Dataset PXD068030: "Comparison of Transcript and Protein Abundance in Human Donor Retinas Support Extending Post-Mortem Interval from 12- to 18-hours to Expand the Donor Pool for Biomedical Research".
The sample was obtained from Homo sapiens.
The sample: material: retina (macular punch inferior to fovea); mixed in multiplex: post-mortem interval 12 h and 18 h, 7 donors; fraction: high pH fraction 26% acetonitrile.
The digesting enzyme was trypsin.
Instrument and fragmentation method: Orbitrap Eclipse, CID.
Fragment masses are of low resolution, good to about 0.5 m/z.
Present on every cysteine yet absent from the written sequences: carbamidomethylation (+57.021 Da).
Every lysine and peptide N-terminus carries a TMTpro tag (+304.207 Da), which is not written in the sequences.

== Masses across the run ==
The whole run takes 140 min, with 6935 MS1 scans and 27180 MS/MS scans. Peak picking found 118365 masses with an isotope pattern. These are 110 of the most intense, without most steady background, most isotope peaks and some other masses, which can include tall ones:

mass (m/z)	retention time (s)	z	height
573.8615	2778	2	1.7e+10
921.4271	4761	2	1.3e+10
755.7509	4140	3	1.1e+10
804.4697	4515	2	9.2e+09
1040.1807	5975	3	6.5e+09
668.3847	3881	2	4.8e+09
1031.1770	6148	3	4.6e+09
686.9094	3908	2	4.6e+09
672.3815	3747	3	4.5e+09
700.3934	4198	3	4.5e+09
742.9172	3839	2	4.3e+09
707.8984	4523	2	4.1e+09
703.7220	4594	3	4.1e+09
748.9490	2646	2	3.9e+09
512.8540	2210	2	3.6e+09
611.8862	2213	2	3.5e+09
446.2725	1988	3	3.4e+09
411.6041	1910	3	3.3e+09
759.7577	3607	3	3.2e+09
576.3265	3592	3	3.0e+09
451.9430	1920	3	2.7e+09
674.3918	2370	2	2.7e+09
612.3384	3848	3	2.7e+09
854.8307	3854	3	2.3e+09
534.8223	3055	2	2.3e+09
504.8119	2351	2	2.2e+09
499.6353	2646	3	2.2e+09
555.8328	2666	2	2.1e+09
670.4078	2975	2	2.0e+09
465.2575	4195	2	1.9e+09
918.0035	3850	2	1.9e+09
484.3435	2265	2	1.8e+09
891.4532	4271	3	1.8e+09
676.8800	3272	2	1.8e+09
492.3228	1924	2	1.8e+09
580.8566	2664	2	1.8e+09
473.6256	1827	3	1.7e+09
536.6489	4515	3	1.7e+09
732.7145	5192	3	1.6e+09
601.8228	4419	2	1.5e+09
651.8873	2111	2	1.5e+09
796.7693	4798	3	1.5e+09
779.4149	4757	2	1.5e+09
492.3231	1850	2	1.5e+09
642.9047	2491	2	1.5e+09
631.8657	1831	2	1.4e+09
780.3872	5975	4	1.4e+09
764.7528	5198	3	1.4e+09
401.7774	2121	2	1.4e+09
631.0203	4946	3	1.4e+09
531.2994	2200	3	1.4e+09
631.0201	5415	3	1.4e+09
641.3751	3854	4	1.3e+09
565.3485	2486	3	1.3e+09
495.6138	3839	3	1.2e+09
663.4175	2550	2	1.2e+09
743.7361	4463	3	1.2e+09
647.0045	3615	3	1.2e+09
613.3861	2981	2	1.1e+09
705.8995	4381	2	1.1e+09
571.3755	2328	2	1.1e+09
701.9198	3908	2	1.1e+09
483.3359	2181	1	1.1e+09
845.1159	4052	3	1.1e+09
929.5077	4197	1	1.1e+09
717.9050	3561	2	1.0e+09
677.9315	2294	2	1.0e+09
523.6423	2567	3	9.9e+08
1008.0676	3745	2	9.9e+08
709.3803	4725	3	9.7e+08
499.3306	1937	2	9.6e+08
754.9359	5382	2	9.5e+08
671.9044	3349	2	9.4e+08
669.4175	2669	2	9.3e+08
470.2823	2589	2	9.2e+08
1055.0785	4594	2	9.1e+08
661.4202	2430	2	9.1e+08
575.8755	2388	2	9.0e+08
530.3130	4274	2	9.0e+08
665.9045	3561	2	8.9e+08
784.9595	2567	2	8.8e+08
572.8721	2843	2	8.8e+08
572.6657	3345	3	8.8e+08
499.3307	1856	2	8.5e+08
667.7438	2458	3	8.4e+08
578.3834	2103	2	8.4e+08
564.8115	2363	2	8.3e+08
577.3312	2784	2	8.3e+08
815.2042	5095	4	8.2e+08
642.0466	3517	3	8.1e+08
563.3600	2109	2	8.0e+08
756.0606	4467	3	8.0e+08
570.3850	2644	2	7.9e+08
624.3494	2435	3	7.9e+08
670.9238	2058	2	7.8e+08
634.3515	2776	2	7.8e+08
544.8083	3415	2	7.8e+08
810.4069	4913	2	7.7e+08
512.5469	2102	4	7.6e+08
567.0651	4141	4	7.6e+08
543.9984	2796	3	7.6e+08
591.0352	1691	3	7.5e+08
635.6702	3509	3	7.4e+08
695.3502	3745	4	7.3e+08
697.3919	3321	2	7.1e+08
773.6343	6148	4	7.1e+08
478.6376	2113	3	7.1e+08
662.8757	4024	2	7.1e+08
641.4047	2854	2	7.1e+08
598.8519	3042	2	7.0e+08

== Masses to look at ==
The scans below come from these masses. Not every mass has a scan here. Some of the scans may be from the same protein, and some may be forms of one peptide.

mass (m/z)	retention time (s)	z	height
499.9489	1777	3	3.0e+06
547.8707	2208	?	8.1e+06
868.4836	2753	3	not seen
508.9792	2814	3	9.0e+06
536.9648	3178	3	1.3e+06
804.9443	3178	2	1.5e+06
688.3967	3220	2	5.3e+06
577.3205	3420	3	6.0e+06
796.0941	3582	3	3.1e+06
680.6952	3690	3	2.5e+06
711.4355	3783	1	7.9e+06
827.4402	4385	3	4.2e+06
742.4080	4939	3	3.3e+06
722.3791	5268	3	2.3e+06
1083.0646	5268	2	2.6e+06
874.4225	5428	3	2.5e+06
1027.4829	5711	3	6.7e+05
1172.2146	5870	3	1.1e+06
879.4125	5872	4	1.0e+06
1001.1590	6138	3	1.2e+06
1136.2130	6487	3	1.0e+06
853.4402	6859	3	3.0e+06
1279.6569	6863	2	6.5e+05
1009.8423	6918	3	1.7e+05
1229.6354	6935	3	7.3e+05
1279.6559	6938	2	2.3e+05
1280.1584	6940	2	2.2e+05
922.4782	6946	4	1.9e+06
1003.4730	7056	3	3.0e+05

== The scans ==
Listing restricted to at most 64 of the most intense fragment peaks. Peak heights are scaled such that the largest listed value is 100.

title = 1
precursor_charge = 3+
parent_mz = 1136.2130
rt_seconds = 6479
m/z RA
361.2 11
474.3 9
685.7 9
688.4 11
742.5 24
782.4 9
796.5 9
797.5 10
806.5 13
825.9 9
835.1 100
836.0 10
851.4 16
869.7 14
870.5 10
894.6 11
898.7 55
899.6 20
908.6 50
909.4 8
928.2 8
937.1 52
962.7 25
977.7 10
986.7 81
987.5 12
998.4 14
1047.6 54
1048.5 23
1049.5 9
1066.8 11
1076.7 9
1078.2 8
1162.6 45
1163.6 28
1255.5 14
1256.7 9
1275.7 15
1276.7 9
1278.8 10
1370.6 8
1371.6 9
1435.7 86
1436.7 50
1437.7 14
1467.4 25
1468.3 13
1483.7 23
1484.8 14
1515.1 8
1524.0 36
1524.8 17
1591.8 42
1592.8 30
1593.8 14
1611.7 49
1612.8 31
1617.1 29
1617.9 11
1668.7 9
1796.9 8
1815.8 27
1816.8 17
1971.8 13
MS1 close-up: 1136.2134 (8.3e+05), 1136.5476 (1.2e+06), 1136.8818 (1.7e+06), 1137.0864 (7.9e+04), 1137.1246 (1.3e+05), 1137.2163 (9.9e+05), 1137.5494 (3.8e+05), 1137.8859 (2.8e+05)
Call: TFNDSEQEDLQGFGVCLDPVYDVIWR
Probability correct: 99%
Other possibilities: none close
Identified fragments:
* 361.2 = y2
* 474.3 = y3
* 688.4 = y5
* 742.5 = b10 2+
* 782.4 = b4
* 796.5 = y13 2+
* 806.5 = b11 2+
* 835.1 = b12 2+
* 851.4 = y6
* 898.7 = y15 2+
* 908.6 = b13 2+
* 928.2 = b14-H2O 2+
* 937.1 = b14 2+
* 962.7 = y16 2+
* 977.7 = b15-H2O 2+
* 986.7 = b15 2+
* 998.4 = b6
* 1047.6 = y8
* 1048.5 = y8 isotope
* 1066.8 = b16 2+
* 1076.7 = y18 2+
* 1162.6 = y9
* 1163.6 = y9 isotope
* 1255.5 = b8
* 1256.7 = b8 isotope
* 1275.7 = y10
* 1276.7 = y10 isotope
* 1278.8 = b20 2+
* 1370.6 = b9 or y23 2+
* 1435.7 = y11
* 1436.7 = y11 isotope
* 1467.4 = b23 2+
* 1483.7 = b10
* 1484.8 = b10 isotope
* 1524.0 = b24 2+
* 1591.8 = y13
* 1592.8 = y13 isotope
* 1611.7 = b11
* 1612.8 = b11 isotope
* 1617.1 = b25 2+
* 1668.7 = b12
* 1815.8 = b13
* 1816.8 = b13 isotope
* 1971.8 = b15

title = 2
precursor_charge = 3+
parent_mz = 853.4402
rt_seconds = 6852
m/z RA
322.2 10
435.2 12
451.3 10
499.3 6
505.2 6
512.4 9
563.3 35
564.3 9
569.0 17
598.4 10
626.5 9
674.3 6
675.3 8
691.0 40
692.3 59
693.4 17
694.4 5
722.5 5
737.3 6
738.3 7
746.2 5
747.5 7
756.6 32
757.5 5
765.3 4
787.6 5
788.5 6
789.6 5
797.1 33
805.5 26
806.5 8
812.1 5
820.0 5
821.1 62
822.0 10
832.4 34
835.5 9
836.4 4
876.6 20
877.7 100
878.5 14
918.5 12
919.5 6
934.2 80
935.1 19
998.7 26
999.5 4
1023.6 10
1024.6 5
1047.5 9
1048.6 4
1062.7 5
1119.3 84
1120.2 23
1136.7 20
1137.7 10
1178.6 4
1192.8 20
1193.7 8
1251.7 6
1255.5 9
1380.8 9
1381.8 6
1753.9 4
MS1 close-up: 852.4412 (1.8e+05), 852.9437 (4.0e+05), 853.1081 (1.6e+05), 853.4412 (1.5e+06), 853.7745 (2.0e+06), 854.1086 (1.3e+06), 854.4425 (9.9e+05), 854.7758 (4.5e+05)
Call: IESLEFLDEMELLEQLM[Oxidation]R
Probability correct: 99%
Other possibilities: none close
Identified fragments:
* 322.2 = y2
* 435.2 = y3
* 512.4 = b6 2+
* 563.3 = y4
* 564.3 = y4 isotope
* 569.0 = b7 2+
* 626.5 = b8 2+
* 674.3 = y5-H2O
* 675.3 = y5-NH3
* 691.0 = b9 2+
* 692.3 = y5
* 693.4 = y5 isotope
* 747.5 = b4
* 756.6 = b10 2+
* 787.6 = y6-H2O
* 805.5 = y6
* 806.5 = y6 isotope
* 812.1 = b11-H2O 2+
* 821.1 = b11 2+
* 876.6 = b5
* 877.7 = b12 2+
* 918.5 = y7
* 919.5 = y7 isotope
* 934.2 = b13 2+
* 998.7 = b14 2+
* 1023.6 = b6
* 1024.6 = b6 isotope
* 1047.5 = y8
* 1048.6 = y8 isotope
* 1119.3 = b16 2+
* 1136.7 = b7
* 1137.7 = b7 isotope
* 1178.6 = y9
* 1192.8 = b17 2+
* 1251.7 = b8
* 1380.8 = b9
* 1381.8 = b9 isotope
* 1753.9 = b12

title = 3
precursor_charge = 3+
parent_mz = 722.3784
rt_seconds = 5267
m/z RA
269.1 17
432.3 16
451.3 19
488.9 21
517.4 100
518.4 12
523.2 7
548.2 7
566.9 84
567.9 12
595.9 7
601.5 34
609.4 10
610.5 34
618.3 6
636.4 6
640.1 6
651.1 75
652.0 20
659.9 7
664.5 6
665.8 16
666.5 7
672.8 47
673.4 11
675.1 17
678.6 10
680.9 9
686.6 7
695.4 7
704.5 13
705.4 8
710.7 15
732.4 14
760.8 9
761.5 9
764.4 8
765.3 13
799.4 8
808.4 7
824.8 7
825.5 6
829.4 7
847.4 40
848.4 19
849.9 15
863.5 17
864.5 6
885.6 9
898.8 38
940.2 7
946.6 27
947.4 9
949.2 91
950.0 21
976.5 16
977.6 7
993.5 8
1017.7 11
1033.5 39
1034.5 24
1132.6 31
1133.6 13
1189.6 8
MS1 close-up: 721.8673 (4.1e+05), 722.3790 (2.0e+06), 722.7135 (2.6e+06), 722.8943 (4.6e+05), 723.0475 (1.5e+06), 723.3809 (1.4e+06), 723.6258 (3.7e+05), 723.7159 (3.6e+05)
Call: LGCEVLGVSVDSQFTHL
Probability correct: 99%
Other possibilities: none close
Identified fragments:
* 269.1 = y2
* 432.3 = b5 2+
* 488.9 = b6 2+
* 517.4 = y4 or y9 2+
* 566.9 = y10 2+ or b8 2+
* 601.5 = b9-H2O 2+
* 610.5 = b9 2+
* 651.1 = b10-H2O 2+
* 659.9 = b10 2+
* 732.4 = y6
* 760.8 = b12 2+
* 764.4 = b4
* 829.4 = y7-H2O
* 847.4 = y7
* 848.4 = y7 isotope
* 863.5 = b5
* 864.5 = b5 isotope
* 898.8 = b14 2+
* 940.2 = b15-H2O 2+
* 946.6 = y8
* 947.4 = y8 isotope
* 949.2 = b15 2+
* 976.5 = b6
* 977.6 = b6 isotope
* 1017.7 = b16 2+
* 1033.5 = y9
* 1034.5 = y9 isotope
* 1132.6 = b8 or y10
* 1189.6 = y11

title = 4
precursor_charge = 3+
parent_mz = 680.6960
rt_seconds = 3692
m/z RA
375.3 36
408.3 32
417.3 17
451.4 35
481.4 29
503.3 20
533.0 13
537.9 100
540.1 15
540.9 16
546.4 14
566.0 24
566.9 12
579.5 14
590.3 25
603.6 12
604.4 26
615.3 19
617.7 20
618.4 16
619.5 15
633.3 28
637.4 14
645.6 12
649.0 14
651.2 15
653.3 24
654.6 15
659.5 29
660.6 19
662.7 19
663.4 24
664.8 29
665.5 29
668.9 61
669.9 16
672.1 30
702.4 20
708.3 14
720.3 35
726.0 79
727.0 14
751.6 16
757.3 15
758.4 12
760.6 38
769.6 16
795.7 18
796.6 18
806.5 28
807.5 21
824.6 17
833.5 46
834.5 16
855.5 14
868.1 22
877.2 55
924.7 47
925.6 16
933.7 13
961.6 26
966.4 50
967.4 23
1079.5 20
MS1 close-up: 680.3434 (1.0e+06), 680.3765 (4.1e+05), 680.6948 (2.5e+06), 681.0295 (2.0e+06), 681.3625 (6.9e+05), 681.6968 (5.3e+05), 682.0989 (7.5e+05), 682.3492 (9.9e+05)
Call: NTLSIQLCDTSQSLR
Probability correct: 99%
Other possibilities: none close
Identified fragments:
* 375.3 = y3
* 503.3 = y4
* 537.9 = b7 2+
* 590.3 = y5
* 604.4 = y10 2+
* 633.3 = b3
* 702.4 = b4-H2O
* 720.3 = b4
* 726.0 = b10 2+
* 760.6 = b11-H2O 2+ or y13 2+
* 769.6 = b11 2+
* 824.6 = b12-H2O 2+
* 833.5 = b5 or b12 2+
* 877.2 = b13 2+
* 924.7 = b14-H2O 2+
* 933.7 = b14 2+
* 961.6 = b6
* 966.4 = y8
* 967.4 = y8 isotope
* 1079.5 = y9

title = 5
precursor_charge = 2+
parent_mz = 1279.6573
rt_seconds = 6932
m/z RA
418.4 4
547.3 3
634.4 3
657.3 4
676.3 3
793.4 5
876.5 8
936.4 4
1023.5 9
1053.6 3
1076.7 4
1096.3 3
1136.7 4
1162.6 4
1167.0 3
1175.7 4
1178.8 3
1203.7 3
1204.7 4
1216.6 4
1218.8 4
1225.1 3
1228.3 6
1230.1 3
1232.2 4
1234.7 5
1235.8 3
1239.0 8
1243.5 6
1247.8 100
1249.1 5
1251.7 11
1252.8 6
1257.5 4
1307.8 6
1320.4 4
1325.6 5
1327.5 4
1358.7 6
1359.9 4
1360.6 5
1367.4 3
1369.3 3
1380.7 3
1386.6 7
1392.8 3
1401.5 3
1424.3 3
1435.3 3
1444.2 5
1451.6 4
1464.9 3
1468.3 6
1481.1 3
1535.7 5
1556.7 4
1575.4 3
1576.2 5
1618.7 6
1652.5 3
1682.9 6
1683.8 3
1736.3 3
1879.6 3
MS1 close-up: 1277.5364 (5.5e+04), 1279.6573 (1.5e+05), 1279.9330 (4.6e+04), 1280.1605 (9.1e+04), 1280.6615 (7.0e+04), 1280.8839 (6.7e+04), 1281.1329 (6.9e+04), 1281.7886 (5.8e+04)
Same neutral mass as scan 2, at another charge. A modification may sit on another residue here, which would move the fragments between the two sites. The peaks in common include scan 2's b5, b6, b7, b8, b9 and y9.
Call: IESLEFLDEM[Oxidation]ELLEQLMR
Probability correct: 80%
Other possibilities: IESLEFLDEMELLEQLM[Oxidation]R (10%)
The fragments leave the site open.
Identified fragments (top candidate):
* 418.4 = b1
* 634.4 = b3
* 676.3 = y5
* 876.5 = b5
* 1023.5 = b6
* 1136.7 = b7
* 1178.8 = y9
* 1251.7 = b8
* 1252.8 = b8 isotope
* 1307.8 = y10
* 1380.7 = b9
* 1535.7 = y12
* 1682.9 = y13
* 1683.8 = y13 isotope

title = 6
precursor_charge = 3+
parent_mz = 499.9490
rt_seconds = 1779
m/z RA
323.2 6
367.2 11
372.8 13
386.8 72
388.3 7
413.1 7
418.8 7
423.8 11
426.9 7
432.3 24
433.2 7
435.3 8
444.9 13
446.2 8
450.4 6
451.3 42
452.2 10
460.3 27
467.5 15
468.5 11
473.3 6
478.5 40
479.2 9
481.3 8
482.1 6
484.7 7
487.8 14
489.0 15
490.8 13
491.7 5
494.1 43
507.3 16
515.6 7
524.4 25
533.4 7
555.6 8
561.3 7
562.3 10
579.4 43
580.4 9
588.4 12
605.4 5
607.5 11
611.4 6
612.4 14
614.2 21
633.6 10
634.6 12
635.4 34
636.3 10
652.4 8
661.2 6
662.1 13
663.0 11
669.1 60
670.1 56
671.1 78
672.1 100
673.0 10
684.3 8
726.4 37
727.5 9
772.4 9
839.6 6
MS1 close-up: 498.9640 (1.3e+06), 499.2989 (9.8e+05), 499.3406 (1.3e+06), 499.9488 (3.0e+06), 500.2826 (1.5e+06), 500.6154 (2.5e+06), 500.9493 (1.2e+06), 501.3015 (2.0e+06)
Call: SDGAHFQK
Probability correct: 99%
Other possibilities: none close
Identified fragments:
* 386.8 = b5 2+
* 432.3 = y4 2+
* 451.3 = y1
* 452.2 = y1 isotope
* 460.3 = b6 2+
* 494.1 = prec-H2O 3+
* 507.3 = b2
* 524.4 = b7 2+
* 561.3 = y2-H2O
* 562.3 = y2-NH3
* 579.4 = y2
* 580.4 = y2 isotope
* 635.4 = b4
* 636.3 = b4 isotope
* 726.4 = y3
* 727.5 = y3 isotope
* 772.4 = b5

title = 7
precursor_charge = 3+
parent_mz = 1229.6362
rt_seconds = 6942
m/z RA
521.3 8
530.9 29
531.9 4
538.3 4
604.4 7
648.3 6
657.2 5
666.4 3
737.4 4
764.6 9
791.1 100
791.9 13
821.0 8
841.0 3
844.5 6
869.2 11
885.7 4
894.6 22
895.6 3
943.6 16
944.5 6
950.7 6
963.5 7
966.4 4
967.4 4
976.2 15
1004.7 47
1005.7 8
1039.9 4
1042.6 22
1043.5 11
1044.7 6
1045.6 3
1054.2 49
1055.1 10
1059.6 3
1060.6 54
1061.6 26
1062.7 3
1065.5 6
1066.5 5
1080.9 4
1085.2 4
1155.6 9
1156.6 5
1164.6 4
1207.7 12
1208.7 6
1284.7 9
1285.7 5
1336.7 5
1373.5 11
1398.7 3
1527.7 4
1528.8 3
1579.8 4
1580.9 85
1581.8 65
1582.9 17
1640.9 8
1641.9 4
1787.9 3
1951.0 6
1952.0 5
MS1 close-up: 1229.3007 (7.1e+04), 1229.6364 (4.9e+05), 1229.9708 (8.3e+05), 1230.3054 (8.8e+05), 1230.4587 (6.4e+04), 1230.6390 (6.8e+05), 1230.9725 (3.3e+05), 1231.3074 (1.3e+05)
Call: DNNPVVVLENELM[Oxidation]YGVPFEFPPEAQSK
Probability correct: 99%
Other possibilities: none close
Identified fragments:
* 521.3 = y2-NH3
* 530.9 = y7 2+
* 538.3 = y2
* 604.4 = y8 2+
* 648.3 = b3
* 666.4 = y3
* 737.4 = y4
* 764.6 = b11 2+
* 791.1 = y11 2+
* 844.5 = b5
* 869.2 = y13 2+
* 894.6 = b13 2+
* 943.6 = b6
* 944.5 = b6 isotope
* 950.7 = y14 2+
* 963.5 = y6
* 976.2 = b14 2+
* 1004.7 = b15 2+
* 1042.6 = b7
* 1054.2 = b16 2+
* 1060.6 = y7
* 1061.6 = y7 isotope
* 1080.9 = y16 2+
* 1155.6 = b8
* 1156.6 = b8 isotope
* 1207.7 = y8
* 1208.7 = y8 isotope
* 1284.7 = b9
* 1285.7 = b9 isotope
* 1336.7 = y9
* 1398.7 = b10
* 1527.7 = b11
* 1528.8 = b11 isotope
* 1580.9 = y11
* 1581.8 = y11 isotope
* 1640.9 = b12
* 1641.9 = b12 isotope
* 1787.9 = b13
* 1951.0 = b14
* 1952.0 = b14 isotope

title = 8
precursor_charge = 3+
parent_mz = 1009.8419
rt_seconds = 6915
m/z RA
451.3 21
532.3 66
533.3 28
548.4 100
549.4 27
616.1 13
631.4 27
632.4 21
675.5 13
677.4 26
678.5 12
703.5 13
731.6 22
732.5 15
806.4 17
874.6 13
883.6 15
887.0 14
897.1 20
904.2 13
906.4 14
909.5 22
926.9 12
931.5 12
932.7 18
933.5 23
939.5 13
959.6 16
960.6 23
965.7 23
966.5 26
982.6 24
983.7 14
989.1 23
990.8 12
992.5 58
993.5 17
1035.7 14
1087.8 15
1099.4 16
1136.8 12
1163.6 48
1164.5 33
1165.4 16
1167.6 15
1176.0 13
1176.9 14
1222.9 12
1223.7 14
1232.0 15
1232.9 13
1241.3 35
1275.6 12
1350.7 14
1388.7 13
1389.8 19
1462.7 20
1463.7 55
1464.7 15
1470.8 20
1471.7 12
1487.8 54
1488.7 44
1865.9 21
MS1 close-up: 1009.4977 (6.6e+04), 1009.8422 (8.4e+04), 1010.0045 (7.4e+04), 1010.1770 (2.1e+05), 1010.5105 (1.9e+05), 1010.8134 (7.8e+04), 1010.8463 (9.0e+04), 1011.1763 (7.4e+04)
Call: LMEDIEQWLSTDVGNDAEEPK
Probability correct: 99%
Other possibilities: none close
Identified fragments:
* 451.3 = y1
* 548.4 = y2
* 675.5 = b8 2+
* 677.4 = y3
* 678.5 = y3 isotope
* 806.4 = y4
* 874.6 = b12-H2O 2+
* 883.6 = b12 2+
* 906.4 = b5
* 992.5 = y6
* 993.5 = y6 isotope
* 1163.6 = y8 or b7
* 1176.0 = b18 2+ or y18 2+
* 1462.7 = b9

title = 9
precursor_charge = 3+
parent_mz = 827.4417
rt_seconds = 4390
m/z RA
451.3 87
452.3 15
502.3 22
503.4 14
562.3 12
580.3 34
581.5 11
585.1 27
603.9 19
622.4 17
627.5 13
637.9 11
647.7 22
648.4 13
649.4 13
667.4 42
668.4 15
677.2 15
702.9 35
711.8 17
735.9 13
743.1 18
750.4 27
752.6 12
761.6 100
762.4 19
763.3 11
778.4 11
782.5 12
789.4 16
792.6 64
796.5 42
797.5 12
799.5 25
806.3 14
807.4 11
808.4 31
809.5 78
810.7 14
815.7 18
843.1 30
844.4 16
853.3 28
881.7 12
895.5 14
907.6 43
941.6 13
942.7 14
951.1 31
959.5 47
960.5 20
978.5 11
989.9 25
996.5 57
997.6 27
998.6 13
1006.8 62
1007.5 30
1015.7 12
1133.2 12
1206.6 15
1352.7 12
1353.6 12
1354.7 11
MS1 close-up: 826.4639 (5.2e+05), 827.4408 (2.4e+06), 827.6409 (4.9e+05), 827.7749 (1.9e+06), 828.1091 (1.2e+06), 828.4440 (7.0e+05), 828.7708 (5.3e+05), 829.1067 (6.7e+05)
Call: SMVSVSTPISEVYESEK
Probability correct: 99%
Other possibilities: none close
Identified fragments:
* 451.3 = y1
* 452.3 = y1 isotope
* 562.3 = y2-H2O
* 580.3 = y2
* 581.5 = y2 isotope
* 603.9 = b9 2+
* 622.4 = b3
* 637.9 = y8 2+
* 649.4 = y3-H2O
* 667.4 = y3
* 668.4 = y3 isotope
* 702.9 = b11-H2O 2+
* 711.8 = b11 2+
* 743.1 = y10 2+
* 752.6 = b12-H2O 2+
* 761.6 = b12 2+
* 778.4 = y4-H2O
* 796.5 = y4
* 797.5 = y4 isotope
* 808.4 = b5
* 843.1 = b13 2+
* 895.5 = b6
* 907.6 = b14 2+
* 951.1 = b15 2+
* 959.5 = y5
* 960.5 = y5 isotope
* 978.5 = b7-H2O
* 996.5 = b7
* 997.6 = b7 isotope
* 1015.7 = b16 2+
* 1206.6 = b9

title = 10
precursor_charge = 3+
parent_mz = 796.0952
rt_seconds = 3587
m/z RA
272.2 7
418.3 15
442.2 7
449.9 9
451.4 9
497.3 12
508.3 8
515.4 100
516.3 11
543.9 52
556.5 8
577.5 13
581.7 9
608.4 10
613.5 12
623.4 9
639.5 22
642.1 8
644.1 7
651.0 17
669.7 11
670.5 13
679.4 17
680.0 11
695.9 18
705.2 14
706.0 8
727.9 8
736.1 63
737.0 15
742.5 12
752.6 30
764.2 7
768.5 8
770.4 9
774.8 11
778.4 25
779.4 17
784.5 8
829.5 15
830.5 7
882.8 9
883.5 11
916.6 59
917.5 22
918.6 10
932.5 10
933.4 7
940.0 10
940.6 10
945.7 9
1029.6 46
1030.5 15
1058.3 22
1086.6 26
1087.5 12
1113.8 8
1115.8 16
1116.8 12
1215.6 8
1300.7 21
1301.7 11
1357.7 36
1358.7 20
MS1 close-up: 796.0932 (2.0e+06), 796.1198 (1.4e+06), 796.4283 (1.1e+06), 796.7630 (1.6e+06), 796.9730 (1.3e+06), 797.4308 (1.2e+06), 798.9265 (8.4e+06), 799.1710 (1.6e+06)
Call: LPNLSSPSAEGPPGPPSGPAPR
Probability correct: 99%
Other possibilities: none close
Identified fragments:
* 272.2 = y2
* 418.3 = b1
* 497.3 = y5
* 515.4 = y11 2+ or b2
* 543.9 = y12 2+
* 608.4 = y13 2+
* 644.1 = y14 2+
* 670.5 = b11-H2O 2+
* 679.4 = b11 2+
* 727.9 = b12 2+
* 736.1 = y16 2+
* 742.5 = b4
* 770.4 = y17-H2O 2+
* 778.4 = y8
* 829.5 = b5
* 830.5 = b5 isotope
* 916.6 = b6
* 917.5 = b6 isotope
* 932.5 = y10
* 933.4 = y10 isotope
* 945.7 = b17 2+
* 1029.6 = y11
* 1030.5 = y11 isotope
* 1058.3 = b20 2+
* 1086.6 = y12
* 1087.5 = y12 isotope
* 1215.6 = y13
* 1300.7 = b10
* 1301.7 = b10 isotope
* 1357.7 = b11
* 1358.7 = b11 isotope

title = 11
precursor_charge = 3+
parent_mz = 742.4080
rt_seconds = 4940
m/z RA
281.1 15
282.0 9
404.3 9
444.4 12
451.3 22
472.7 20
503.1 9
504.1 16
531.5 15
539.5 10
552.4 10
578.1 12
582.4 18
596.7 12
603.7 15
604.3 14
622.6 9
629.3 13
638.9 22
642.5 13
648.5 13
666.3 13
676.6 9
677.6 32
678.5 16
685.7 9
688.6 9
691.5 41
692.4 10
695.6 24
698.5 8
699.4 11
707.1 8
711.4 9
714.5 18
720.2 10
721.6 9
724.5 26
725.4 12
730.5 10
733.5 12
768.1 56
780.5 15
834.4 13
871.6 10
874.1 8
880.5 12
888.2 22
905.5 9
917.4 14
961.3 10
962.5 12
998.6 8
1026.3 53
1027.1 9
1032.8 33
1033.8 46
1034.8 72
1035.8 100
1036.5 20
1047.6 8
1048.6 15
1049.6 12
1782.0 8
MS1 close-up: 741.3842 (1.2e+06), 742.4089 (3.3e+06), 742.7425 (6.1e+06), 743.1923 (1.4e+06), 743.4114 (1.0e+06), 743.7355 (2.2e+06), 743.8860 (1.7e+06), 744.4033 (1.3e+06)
Call: SSPDLTGVVTIYEDLRR
Probability correct: 99%
Other possibilities: none close
Identified fragments:
* 444.4 = y3
* 451.3 = a2
* 531.5 = b8 2+
* 622.6 = b10-H2O 2+
* 691.5 = b4
* 692.4 = b4 isotope
* 711.4 = y12 2+
* 768.1 = y13 2+
* 834.4 = y6-NH3 or b13 2+
* 874.1 = y15 2+
* 905.5 = b6
* 917.4 = y16 2+
* 962.5 = b7
* 1026.3 = b16 2+
* 1047.6 = y8-H2O
* 1048.6 = y8-NH3
* 1049.6 = y8-NH3 isotope
* 1782.0 = b14

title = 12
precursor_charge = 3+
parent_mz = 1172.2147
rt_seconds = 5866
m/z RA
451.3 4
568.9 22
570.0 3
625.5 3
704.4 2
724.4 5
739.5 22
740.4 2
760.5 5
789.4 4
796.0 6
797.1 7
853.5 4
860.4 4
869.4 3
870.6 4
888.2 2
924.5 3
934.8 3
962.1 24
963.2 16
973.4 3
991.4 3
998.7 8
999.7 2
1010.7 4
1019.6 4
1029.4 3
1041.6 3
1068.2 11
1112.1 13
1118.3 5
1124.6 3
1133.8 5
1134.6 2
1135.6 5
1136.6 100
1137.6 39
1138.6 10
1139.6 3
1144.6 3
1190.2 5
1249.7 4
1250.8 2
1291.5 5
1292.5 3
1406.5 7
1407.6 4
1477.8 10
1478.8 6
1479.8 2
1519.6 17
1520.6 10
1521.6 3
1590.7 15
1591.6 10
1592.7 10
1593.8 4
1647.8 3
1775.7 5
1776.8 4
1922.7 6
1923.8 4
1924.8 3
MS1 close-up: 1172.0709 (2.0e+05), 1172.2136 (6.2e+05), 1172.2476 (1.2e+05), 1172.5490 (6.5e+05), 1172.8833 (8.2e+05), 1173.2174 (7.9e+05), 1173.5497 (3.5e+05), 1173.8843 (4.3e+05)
Call: EFCQCDFDIAGQFDPMIPDAECLK
Probability correct: 99%
Other possibilities: none close
Identified fragments:
* 451.3 = y1
* 568.9 = y7 2+
* 625.5 = y8 2+
* 724.4 = y3
* 739.5 = y10 2+
* 853.5 = y4
* 869.4 = b4
* 870.6 = y12 2+
* 924.5 = y5
* 962.1 = b13 2+
* 998.7 = y15 2+
* 1019.6 = b14 2+
* 1029.4 = b5
* 1068.2 = b15 2+
* 1124.6 = b16-H2O 2+
* 1136.6 = y7
* 1137.6 = y7 isotope
* 1144.6 = b6
* 1190.2 = b17 2+
* 1249.7 = y8
* 1250.8 = y8 isotope
* 1291.5 = b7
* 1292.5 = b7 isotope
* 1406.5 = b8
* 1407.6 = b8 isotope
* 1477.8 = y10
* 1478.8 = y10 isotope
* 1519.6 = b9
* 1520.6 = b9 isotope
* 1590.7 = b10
* 1591.6 = b10 isotope
* 1592.7 = y11
* 1593.8 = y11 isotope
* 1647.8 = b11
* 1775.7 = b12
* 1776.8 = b12 isotope
* 1922.7 = b13
* 1923.8 = b13 isotope

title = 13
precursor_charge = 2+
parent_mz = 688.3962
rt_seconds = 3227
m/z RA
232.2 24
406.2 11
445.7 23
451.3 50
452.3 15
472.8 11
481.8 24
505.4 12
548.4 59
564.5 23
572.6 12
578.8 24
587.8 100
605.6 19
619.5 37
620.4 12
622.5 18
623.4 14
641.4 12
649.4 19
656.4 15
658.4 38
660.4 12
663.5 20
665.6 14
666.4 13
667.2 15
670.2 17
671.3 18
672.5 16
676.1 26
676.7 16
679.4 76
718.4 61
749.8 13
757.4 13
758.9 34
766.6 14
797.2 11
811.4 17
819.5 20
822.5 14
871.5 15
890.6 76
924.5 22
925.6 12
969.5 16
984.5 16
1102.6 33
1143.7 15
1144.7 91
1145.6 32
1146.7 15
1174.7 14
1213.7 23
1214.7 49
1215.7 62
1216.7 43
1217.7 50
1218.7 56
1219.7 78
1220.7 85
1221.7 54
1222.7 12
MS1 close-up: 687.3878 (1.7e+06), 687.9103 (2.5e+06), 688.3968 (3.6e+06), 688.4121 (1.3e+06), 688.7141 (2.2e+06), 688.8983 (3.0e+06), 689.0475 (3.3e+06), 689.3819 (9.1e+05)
Call: SINVPTLDGR
Probability correct: 99%
Other possibilities: none close
Identified fragments:
* 232.2 = y2
* 505.4 = b2
* 619.5 = b3
* 620.4 = b3 isotope
* 658.4 = y6
* 679.4 = prec-H2O 2+
* 718.4 = b4
* 757.4 = y7
* 871.5 = y8
* 984.5 = y9
* 1144.7 = b8
* 1145.6 = b8 isotope

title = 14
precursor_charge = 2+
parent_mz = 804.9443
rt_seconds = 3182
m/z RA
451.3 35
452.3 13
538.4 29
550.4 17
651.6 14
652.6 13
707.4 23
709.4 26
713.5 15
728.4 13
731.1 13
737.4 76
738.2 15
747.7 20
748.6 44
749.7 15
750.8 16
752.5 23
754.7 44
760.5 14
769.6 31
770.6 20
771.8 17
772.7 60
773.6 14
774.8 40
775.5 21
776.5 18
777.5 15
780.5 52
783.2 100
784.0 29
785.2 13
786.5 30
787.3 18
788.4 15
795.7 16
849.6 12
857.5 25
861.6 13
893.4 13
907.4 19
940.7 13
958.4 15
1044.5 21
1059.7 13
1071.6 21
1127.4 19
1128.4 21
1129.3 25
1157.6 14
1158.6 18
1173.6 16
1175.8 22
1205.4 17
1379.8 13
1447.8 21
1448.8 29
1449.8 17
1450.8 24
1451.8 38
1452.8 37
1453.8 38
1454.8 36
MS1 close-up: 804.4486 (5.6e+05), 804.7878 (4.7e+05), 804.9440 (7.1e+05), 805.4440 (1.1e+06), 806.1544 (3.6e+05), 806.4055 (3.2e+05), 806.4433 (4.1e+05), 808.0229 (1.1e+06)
Call: MEYETLSK
Probability correct: 90%
Other possibilities: none close
Identified fragments:
* 451.3 = y1
* 452.3 = y1 isotope
* 538.4 = y2
* 651.6 = y3
* 728.4 = b3
* 752.5 = y4
* 857.5 = b4
* 958.4 = b5
* 1044.5 = y6
* 1071.6 = b6
* 1158.6 = b7
* 1173.6 = y7

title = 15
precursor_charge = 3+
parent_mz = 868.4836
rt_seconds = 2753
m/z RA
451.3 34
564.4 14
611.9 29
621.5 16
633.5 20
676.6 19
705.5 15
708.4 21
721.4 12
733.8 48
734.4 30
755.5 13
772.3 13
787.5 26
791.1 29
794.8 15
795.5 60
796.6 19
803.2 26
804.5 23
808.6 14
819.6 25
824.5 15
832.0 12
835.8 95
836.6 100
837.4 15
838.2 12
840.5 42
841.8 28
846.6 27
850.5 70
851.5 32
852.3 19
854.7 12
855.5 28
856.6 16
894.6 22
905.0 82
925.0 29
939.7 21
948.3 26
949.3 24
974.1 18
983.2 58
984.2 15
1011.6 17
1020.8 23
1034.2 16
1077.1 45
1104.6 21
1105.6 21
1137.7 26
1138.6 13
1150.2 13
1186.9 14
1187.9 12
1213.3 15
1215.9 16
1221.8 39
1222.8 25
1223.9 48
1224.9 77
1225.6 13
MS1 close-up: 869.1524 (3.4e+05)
Call: KEQVEEDNEVSSGLK
Probability correct: 99%
Other possibilities: none close
Identified fragments:
* 451.3 = y1
* 564.4 = y2
* 611.9 = b5 2+
* 621.5 = y3
* 676.6 = b6 2+
* 708.4 = y4
* 733.8 = b7 2+
* 791.1 = b8 2+
* 795.5 = y5
* 796.6 = y5 isotope
* 855.5 = b9 2+
* 894.6 = y6
* 905.0 = b10 2+
* 983.2 = b12-H2O 2+
* 1020.8 = b13 2+
* 1077.1 = b14 2+
* 1137.7 = y8
* 1138.6 = y8 isotope

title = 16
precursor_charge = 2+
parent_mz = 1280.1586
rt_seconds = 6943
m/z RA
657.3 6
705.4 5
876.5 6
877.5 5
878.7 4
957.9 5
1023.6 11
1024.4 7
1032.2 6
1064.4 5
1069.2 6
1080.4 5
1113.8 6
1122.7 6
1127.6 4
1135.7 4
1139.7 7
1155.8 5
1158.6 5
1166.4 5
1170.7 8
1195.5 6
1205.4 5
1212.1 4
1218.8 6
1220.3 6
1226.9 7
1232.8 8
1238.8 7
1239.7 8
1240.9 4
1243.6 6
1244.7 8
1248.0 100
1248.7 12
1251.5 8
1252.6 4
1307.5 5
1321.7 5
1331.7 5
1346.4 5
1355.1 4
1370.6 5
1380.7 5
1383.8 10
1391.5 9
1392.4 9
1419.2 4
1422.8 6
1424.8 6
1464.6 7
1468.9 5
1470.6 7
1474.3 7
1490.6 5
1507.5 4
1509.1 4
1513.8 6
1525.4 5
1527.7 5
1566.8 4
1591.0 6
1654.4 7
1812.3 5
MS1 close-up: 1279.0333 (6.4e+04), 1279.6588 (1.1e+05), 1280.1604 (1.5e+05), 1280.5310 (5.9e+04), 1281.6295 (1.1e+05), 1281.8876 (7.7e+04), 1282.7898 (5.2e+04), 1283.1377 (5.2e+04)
Call: IESLEFLDEM[Oxidation]ELLEQLMR selected as M+1
Probability correct: 60%
Other possibilities: IESLEFLDEMELLEQLM[Oxidation]R selected as M+1 (15%); anything else (25%)
The fragments leave the site open.
Identified fragments (top candidate):
* 876.5 = b5
* 1023.6 = b6
* 1251.5 = b8
* 1252.6 = b8 isotope
* 1307.5 = y10
* 1380.7 = b9
* 1422.8 = y11
* 1527.7 = b10

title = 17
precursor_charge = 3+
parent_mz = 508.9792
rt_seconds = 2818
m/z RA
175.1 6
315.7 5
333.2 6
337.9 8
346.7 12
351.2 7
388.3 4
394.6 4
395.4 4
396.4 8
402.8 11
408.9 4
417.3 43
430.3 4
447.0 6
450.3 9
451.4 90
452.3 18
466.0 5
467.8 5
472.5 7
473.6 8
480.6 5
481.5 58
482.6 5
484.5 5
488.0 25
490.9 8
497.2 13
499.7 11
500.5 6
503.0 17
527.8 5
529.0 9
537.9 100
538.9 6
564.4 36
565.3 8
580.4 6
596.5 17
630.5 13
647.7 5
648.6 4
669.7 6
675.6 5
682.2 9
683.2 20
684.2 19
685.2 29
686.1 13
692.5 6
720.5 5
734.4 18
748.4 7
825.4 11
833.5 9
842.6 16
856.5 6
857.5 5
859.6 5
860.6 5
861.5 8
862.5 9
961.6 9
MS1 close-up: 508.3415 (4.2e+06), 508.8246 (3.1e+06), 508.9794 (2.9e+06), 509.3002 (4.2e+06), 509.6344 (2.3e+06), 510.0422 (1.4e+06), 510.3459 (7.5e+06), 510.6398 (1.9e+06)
Call: EEEIRLK
Probability correct: 65%
Other possibilities: VNSEVQLK (15%); anything else (20%)
More than one peptide fits the precursor and some of the fragments.
Identified fragments (top candidate):
* 346.7 = b3 2+
* 417.3 = y4 2+
* 451.4 = y1
* 452.3 = y1 isotope
* 481.5 = b5 2+
* 503.0 = prec-H2O 3+
* 529.0 = b6-H2O 2+
* 537.9 = b6 2+
* 564.4 = y2
* 565.3 = y2 isotope
* 692.5 = b3
* 720.5 = y3
* 833.5 = y4
* 961.6 = b5

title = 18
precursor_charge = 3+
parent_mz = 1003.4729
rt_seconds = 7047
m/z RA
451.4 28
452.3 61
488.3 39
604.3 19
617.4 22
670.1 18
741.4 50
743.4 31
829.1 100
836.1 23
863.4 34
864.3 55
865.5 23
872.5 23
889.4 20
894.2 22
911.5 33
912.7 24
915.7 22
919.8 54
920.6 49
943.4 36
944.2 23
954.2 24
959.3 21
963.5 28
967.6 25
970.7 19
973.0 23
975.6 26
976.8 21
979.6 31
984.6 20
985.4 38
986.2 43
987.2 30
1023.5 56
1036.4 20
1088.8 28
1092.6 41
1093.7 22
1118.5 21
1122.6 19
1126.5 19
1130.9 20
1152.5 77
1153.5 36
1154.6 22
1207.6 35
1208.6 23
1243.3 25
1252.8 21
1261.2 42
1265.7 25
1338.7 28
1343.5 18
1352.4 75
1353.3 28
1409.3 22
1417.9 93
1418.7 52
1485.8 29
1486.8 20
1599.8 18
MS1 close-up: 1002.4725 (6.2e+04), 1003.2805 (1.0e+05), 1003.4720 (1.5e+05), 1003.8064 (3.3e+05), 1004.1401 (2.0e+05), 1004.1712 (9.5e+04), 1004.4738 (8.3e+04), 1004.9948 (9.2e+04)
Call: FPSDLDLDMFNGSLECDMESIIR
Probability correct: 99%
Other possibilities: none close
Identified fragments:
* 452.3 = b1
* 488.3 = y4
* 604.3 = b8 2+
* 617.4 = y5
* 829.1 = b12 2+
* 836.1 = y14 2+
* 863.4 = y7
* 864.3 = b5
* 865.5 = b5 isotope
* 872.5 = b13 2+
* 959.3 = y16 2+
* 979.6 = b6
* 984.6 = b15-H2O 2+
* 1023.5 = y8
* 1092.6 = b7
* 1093.7 = b7 isotope
* 1130.9 = b17 2+
* 1152.5 = y9
* 1153.5 = y9 isotope
* 1207.6 = b8
* 1208.6 = b8 isotope
* 1261.2 = b19 2+
* 1265.7 = y10
* 1338.7 = b9
* 1417.9 = b22 2+
* 1485.8 = b10
* 1486.8 = b10 isotope
* 1599.8 = b11

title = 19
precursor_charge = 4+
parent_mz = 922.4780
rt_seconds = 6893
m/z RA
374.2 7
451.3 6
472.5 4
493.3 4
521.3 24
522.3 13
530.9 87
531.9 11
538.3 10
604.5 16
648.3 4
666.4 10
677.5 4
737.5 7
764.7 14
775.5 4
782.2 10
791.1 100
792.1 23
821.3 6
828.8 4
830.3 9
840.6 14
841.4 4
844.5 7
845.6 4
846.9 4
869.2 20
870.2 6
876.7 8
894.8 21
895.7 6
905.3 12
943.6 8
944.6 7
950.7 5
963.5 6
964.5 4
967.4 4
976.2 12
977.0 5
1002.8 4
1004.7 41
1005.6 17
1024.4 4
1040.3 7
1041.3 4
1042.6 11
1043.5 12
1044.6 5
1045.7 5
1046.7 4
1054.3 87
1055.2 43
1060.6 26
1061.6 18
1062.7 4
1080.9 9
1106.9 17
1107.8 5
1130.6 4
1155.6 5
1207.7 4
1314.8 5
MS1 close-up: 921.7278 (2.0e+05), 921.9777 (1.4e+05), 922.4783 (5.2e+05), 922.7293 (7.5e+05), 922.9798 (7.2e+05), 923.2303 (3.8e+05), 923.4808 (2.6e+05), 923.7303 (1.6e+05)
Same neutral mass as scan 7, at another charge. Shared peaks include that scan's y7, y7 2+, y8, y8 2+, y11 2+, y13 2+, y14 2+ and y16 2+.
Call: DNNPVVVLENELM[Oxidation]YGVPFEFPPEAQSK
Probability correct: 99%
Other possibilities: none close
Identified fragments:
* 451.3 = y1
* 521.3 = y2-NH3
* 530.9 = y7 2+
* 538.3 = y2
* 604.5 = y8 2+
* 666.4 = y3
* 737.5 = y4
* 764.7 = b11 2+
* 791.1 = y11 2+
* 840.6 = y12 2+
* 844.5 = b5
* 845.6 = b5 isotope
* 869.2 = y13 2+
* 894.8 = b13 2+
* 943.6 = b6
* 950.7 = y14 2+
* 963.5 = y6
* 964.5 = y6 isotope
* 976.2 = b14 2+
* 1004.7 = b15 2+
* 1042.6 = b7
* 1043.5 = y7-NH3
* 1044.6 = y7-NH3 isotope
* 1054.3 = b16 2+
* 1060.6 = y7
* 1061.6 = y7 isotope
* 1080.9 = y16 2+
* 1155.6 = b8
* 1207.7 = y8

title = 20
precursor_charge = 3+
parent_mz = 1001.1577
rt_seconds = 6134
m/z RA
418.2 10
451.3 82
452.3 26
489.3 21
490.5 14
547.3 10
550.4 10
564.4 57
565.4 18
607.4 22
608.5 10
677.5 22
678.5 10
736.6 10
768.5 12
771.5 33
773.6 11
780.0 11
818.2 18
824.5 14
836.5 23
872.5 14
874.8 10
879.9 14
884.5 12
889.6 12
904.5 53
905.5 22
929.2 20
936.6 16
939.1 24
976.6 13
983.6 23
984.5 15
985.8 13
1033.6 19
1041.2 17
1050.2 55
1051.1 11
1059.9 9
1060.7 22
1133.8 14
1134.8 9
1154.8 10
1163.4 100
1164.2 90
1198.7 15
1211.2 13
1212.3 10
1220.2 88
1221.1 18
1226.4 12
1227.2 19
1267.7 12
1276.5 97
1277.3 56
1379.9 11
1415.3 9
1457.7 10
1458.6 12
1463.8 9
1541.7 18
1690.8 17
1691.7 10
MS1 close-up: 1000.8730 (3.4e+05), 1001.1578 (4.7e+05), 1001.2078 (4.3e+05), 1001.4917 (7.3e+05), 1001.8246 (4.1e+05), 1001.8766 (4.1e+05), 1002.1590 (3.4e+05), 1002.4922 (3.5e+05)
Call: GFDDNNDDFLTMAECQFIIK
Probability correct: 90%
Other possibilities: none close
Identified fragments:
* 451.3 = y1
* 452.3 = y1 isotope
* 547.3 = y2-NH3
* 564.4 = y2
* 565.4 = y2 isotope
* 677.5 = y3
* 678.5 = y3 isotope
* 780.0 = b11 2+
* 824.5 = y4
* 836.5 = b12-H2O 2+ or b5-NH3
* 936.6 = b14-H2O 2+
* 1163.4 = b17 2+
* 1276.5 = b19 2+
* 1457.7 = b10

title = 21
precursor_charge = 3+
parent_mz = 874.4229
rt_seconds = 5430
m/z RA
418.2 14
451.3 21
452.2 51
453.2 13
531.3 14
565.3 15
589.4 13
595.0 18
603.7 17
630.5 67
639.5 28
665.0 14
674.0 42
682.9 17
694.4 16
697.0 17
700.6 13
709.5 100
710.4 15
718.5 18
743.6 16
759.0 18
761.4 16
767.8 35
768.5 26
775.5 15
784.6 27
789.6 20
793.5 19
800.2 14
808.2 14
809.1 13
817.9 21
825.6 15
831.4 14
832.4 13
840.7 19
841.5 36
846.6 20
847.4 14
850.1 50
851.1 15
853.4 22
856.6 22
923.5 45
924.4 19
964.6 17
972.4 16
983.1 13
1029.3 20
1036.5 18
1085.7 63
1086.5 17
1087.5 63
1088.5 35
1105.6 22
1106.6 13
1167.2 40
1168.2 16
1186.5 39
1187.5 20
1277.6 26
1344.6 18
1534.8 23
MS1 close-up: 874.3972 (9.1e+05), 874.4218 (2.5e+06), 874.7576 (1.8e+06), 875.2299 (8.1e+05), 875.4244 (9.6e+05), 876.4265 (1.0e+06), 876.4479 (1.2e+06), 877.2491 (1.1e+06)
Call: LLSN[Deamidated]GWETASAVDMM[Oxidation]ELYNR
Probability correct: 70%
Other possibilities: LLSN[Deamidated]GWETASAVDM[Oxidation]MELYNR (10%); anything else (20%)
The fragments leave the site open.
Identified fragments (top candidate):
* 418.2 = b1
* 452.2 = y3
* 453.2 = y3 isotope
* 531.3 = b2
* 565.3 = y4
* 674.0 = b10-H2O 2+
* 682.9 = b10 2+
* 694.4 = y5
* 709.5 = b11-H2O 2+
* 718.5 = b11 2+
* 759.0 = y13 2+ or b12-H2O 2+
* 767.8 = b12 2+
* 825.6 = b13 2+
* 841.5 = y6
* 964.6 = b15 2+
* 972.4 = y7
* 1085.7 = b17 2+
* 1087.5 = y8
* 1088.5 = y8 isotope
* 1105.6 = b7
* 1106.6 = b7 isotope
* 1167.2 = b18 2+
* 1186.5 = y9
* 1187.5 = y9 isotope
* 1277.6 = b9
* 1344.6 = y11
* 1534.8 = b12

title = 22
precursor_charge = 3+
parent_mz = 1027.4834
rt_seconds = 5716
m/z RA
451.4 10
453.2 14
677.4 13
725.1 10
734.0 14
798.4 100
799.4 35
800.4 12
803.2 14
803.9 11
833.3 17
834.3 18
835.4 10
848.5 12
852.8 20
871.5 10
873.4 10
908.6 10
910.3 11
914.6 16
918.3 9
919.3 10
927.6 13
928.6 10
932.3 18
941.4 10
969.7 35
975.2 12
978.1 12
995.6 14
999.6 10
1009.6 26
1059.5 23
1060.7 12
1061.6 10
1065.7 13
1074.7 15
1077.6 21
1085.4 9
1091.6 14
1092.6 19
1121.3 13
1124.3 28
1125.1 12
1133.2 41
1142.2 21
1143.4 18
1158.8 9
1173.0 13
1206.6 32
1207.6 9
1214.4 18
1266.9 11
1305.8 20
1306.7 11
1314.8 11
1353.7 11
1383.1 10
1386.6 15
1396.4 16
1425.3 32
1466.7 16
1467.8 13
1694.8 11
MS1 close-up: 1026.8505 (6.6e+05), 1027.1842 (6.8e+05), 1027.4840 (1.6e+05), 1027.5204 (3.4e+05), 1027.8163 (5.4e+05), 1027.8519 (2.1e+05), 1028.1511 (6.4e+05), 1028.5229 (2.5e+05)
Call: FGSSSTSTFFLDINEDTEPTFYDR
Probability correct: 99%
Other possibilities: none close
Identified fragments:
* 453.2 = y3
* 798.4 = y6
* 799.4 = y6 isotope
* 871.5 = b6
* 969.7 = b15 2+
* 1059.5 = b8
* 1060.7 = b8 isotope
* 1077.6 = b17 2+
* 1133.2 = b18-H2O 2+
* 1142.2 = b18 2+
* 1206.6 = b9
* 1207.6 = b9 isotope
* 1314.8 = b21 2+
* 1353.7 = b10
* 1386.6 = y11
* 1396.4 = b22 2+
* 1466.7 = b11
* 1467.8 = b11 isotope
* 1694.8 = b13

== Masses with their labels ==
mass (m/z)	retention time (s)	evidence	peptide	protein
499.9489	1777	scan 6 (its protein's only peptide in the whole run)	SDGAHFQK	IFT27 (rests on one peptide)
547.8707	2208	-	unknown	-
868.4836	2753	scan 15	KEQVEEDNEVSSGLK	GOLGB1
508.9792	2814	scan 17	EEEIRLK (uncertain)	GOLGB1, if the peptide is right
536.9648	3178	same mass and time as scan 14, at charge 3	MEYETLSK	GOLGB1
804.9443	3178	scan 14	MEYETLSK	GOLGB1
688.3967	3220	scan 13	SINVPTLDGR	DNAJB4
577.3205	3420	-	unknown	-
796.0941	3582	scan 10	LPNLSSPSAEGPPGPPSGPAPR	TOM1
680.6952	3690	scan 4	NTLSIQLCDTSQSLR	GOLGB1
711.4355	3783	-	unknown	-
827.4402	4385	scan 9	SMVSVSTPISEVYESEK	MAP1LC3B2 (or a close relative)
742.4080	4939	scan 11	SSPDLTGVVTIYEDLRR	TOM1
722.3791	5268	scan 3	LGCEVLGVSVDSQFTHL	PRDX2
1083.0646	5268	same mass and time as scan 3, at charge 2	LGCEVLGVSVDSQFTHL	PRDX2
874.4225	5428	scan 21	LLSN[Deamidated]GWETASAVDMM[Oxidation]ELYNR (uncertain)	LCMT1, if the peptide is right
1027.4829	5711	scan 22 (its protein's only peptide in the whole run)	FGSSSTSTFFLDINEDTEPTFYDR	RICTOR (rests on one peptide)
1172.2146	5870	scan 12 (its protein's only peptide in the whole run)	EFCQCDFDIAGQFDPMIPDAECLK	HARS2 (rests on one peptide)
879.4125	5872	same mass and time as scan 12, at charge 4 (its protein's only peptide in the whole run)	EFCQCDFDIAGQFDPMIPDAECLK	HARS2 (rests on one peptide)
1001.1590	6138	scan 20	GFDDNNDDFLTMAECQFIIK	ANO10
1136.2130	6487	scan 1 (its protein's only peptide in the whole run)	TFNDSEQEDLQGFGVCLDPVYDVIWR	MYCBP2 (rests on one peptide)
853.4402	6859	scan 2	IESLEFLDEMELLEQLM[Oxidation]R	LCMT1
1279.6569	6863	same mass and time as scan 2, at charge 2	IESLEFLDEMELLEQLM[Oxidation]R	LCMT1
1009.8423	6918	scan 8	LMEDIEQWLSTDVGNDAEEPK	TOM1
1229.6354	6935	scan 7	DNNPVVVLENELM[Oxidation]YGVPFEFPPEAQSK	PDHB
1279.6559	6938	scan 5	IESLEFLDEM[Oxidation]ELLEQLMR (site uncertain)	LCMT1
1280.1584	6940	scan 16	IESLEFLDEM[Oxidation]ELLEQLMR selected as M+1 (uncertain)	LCMT1, if the peptide is right
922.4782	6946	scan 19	DNNPVVVLENELM[Oxidation]YGVPFEFPPEAQSK	PDHB
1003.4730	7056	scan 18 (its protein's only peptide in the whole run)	FPSDLDLDMFNGSLECDMESIIR	FOXO3 (rests on one peptide)

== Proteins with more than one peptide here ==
- Scans 4, 14 and 15: 3 peptides of Golgin subfamily B member 1 (GOLGB1, Q14789). These scans cover residues 946-960, 1733-1740 and 3063-3077 of its 3259 residues. Scan 17 may belong here too.
- Scans 8, 10 and 11: 3 peptides of Target of Myb1 membrane trafficking protein (TOM1, O60784). These scans cover residues 130-146, 416-436 and 457-478 of its 492 residues.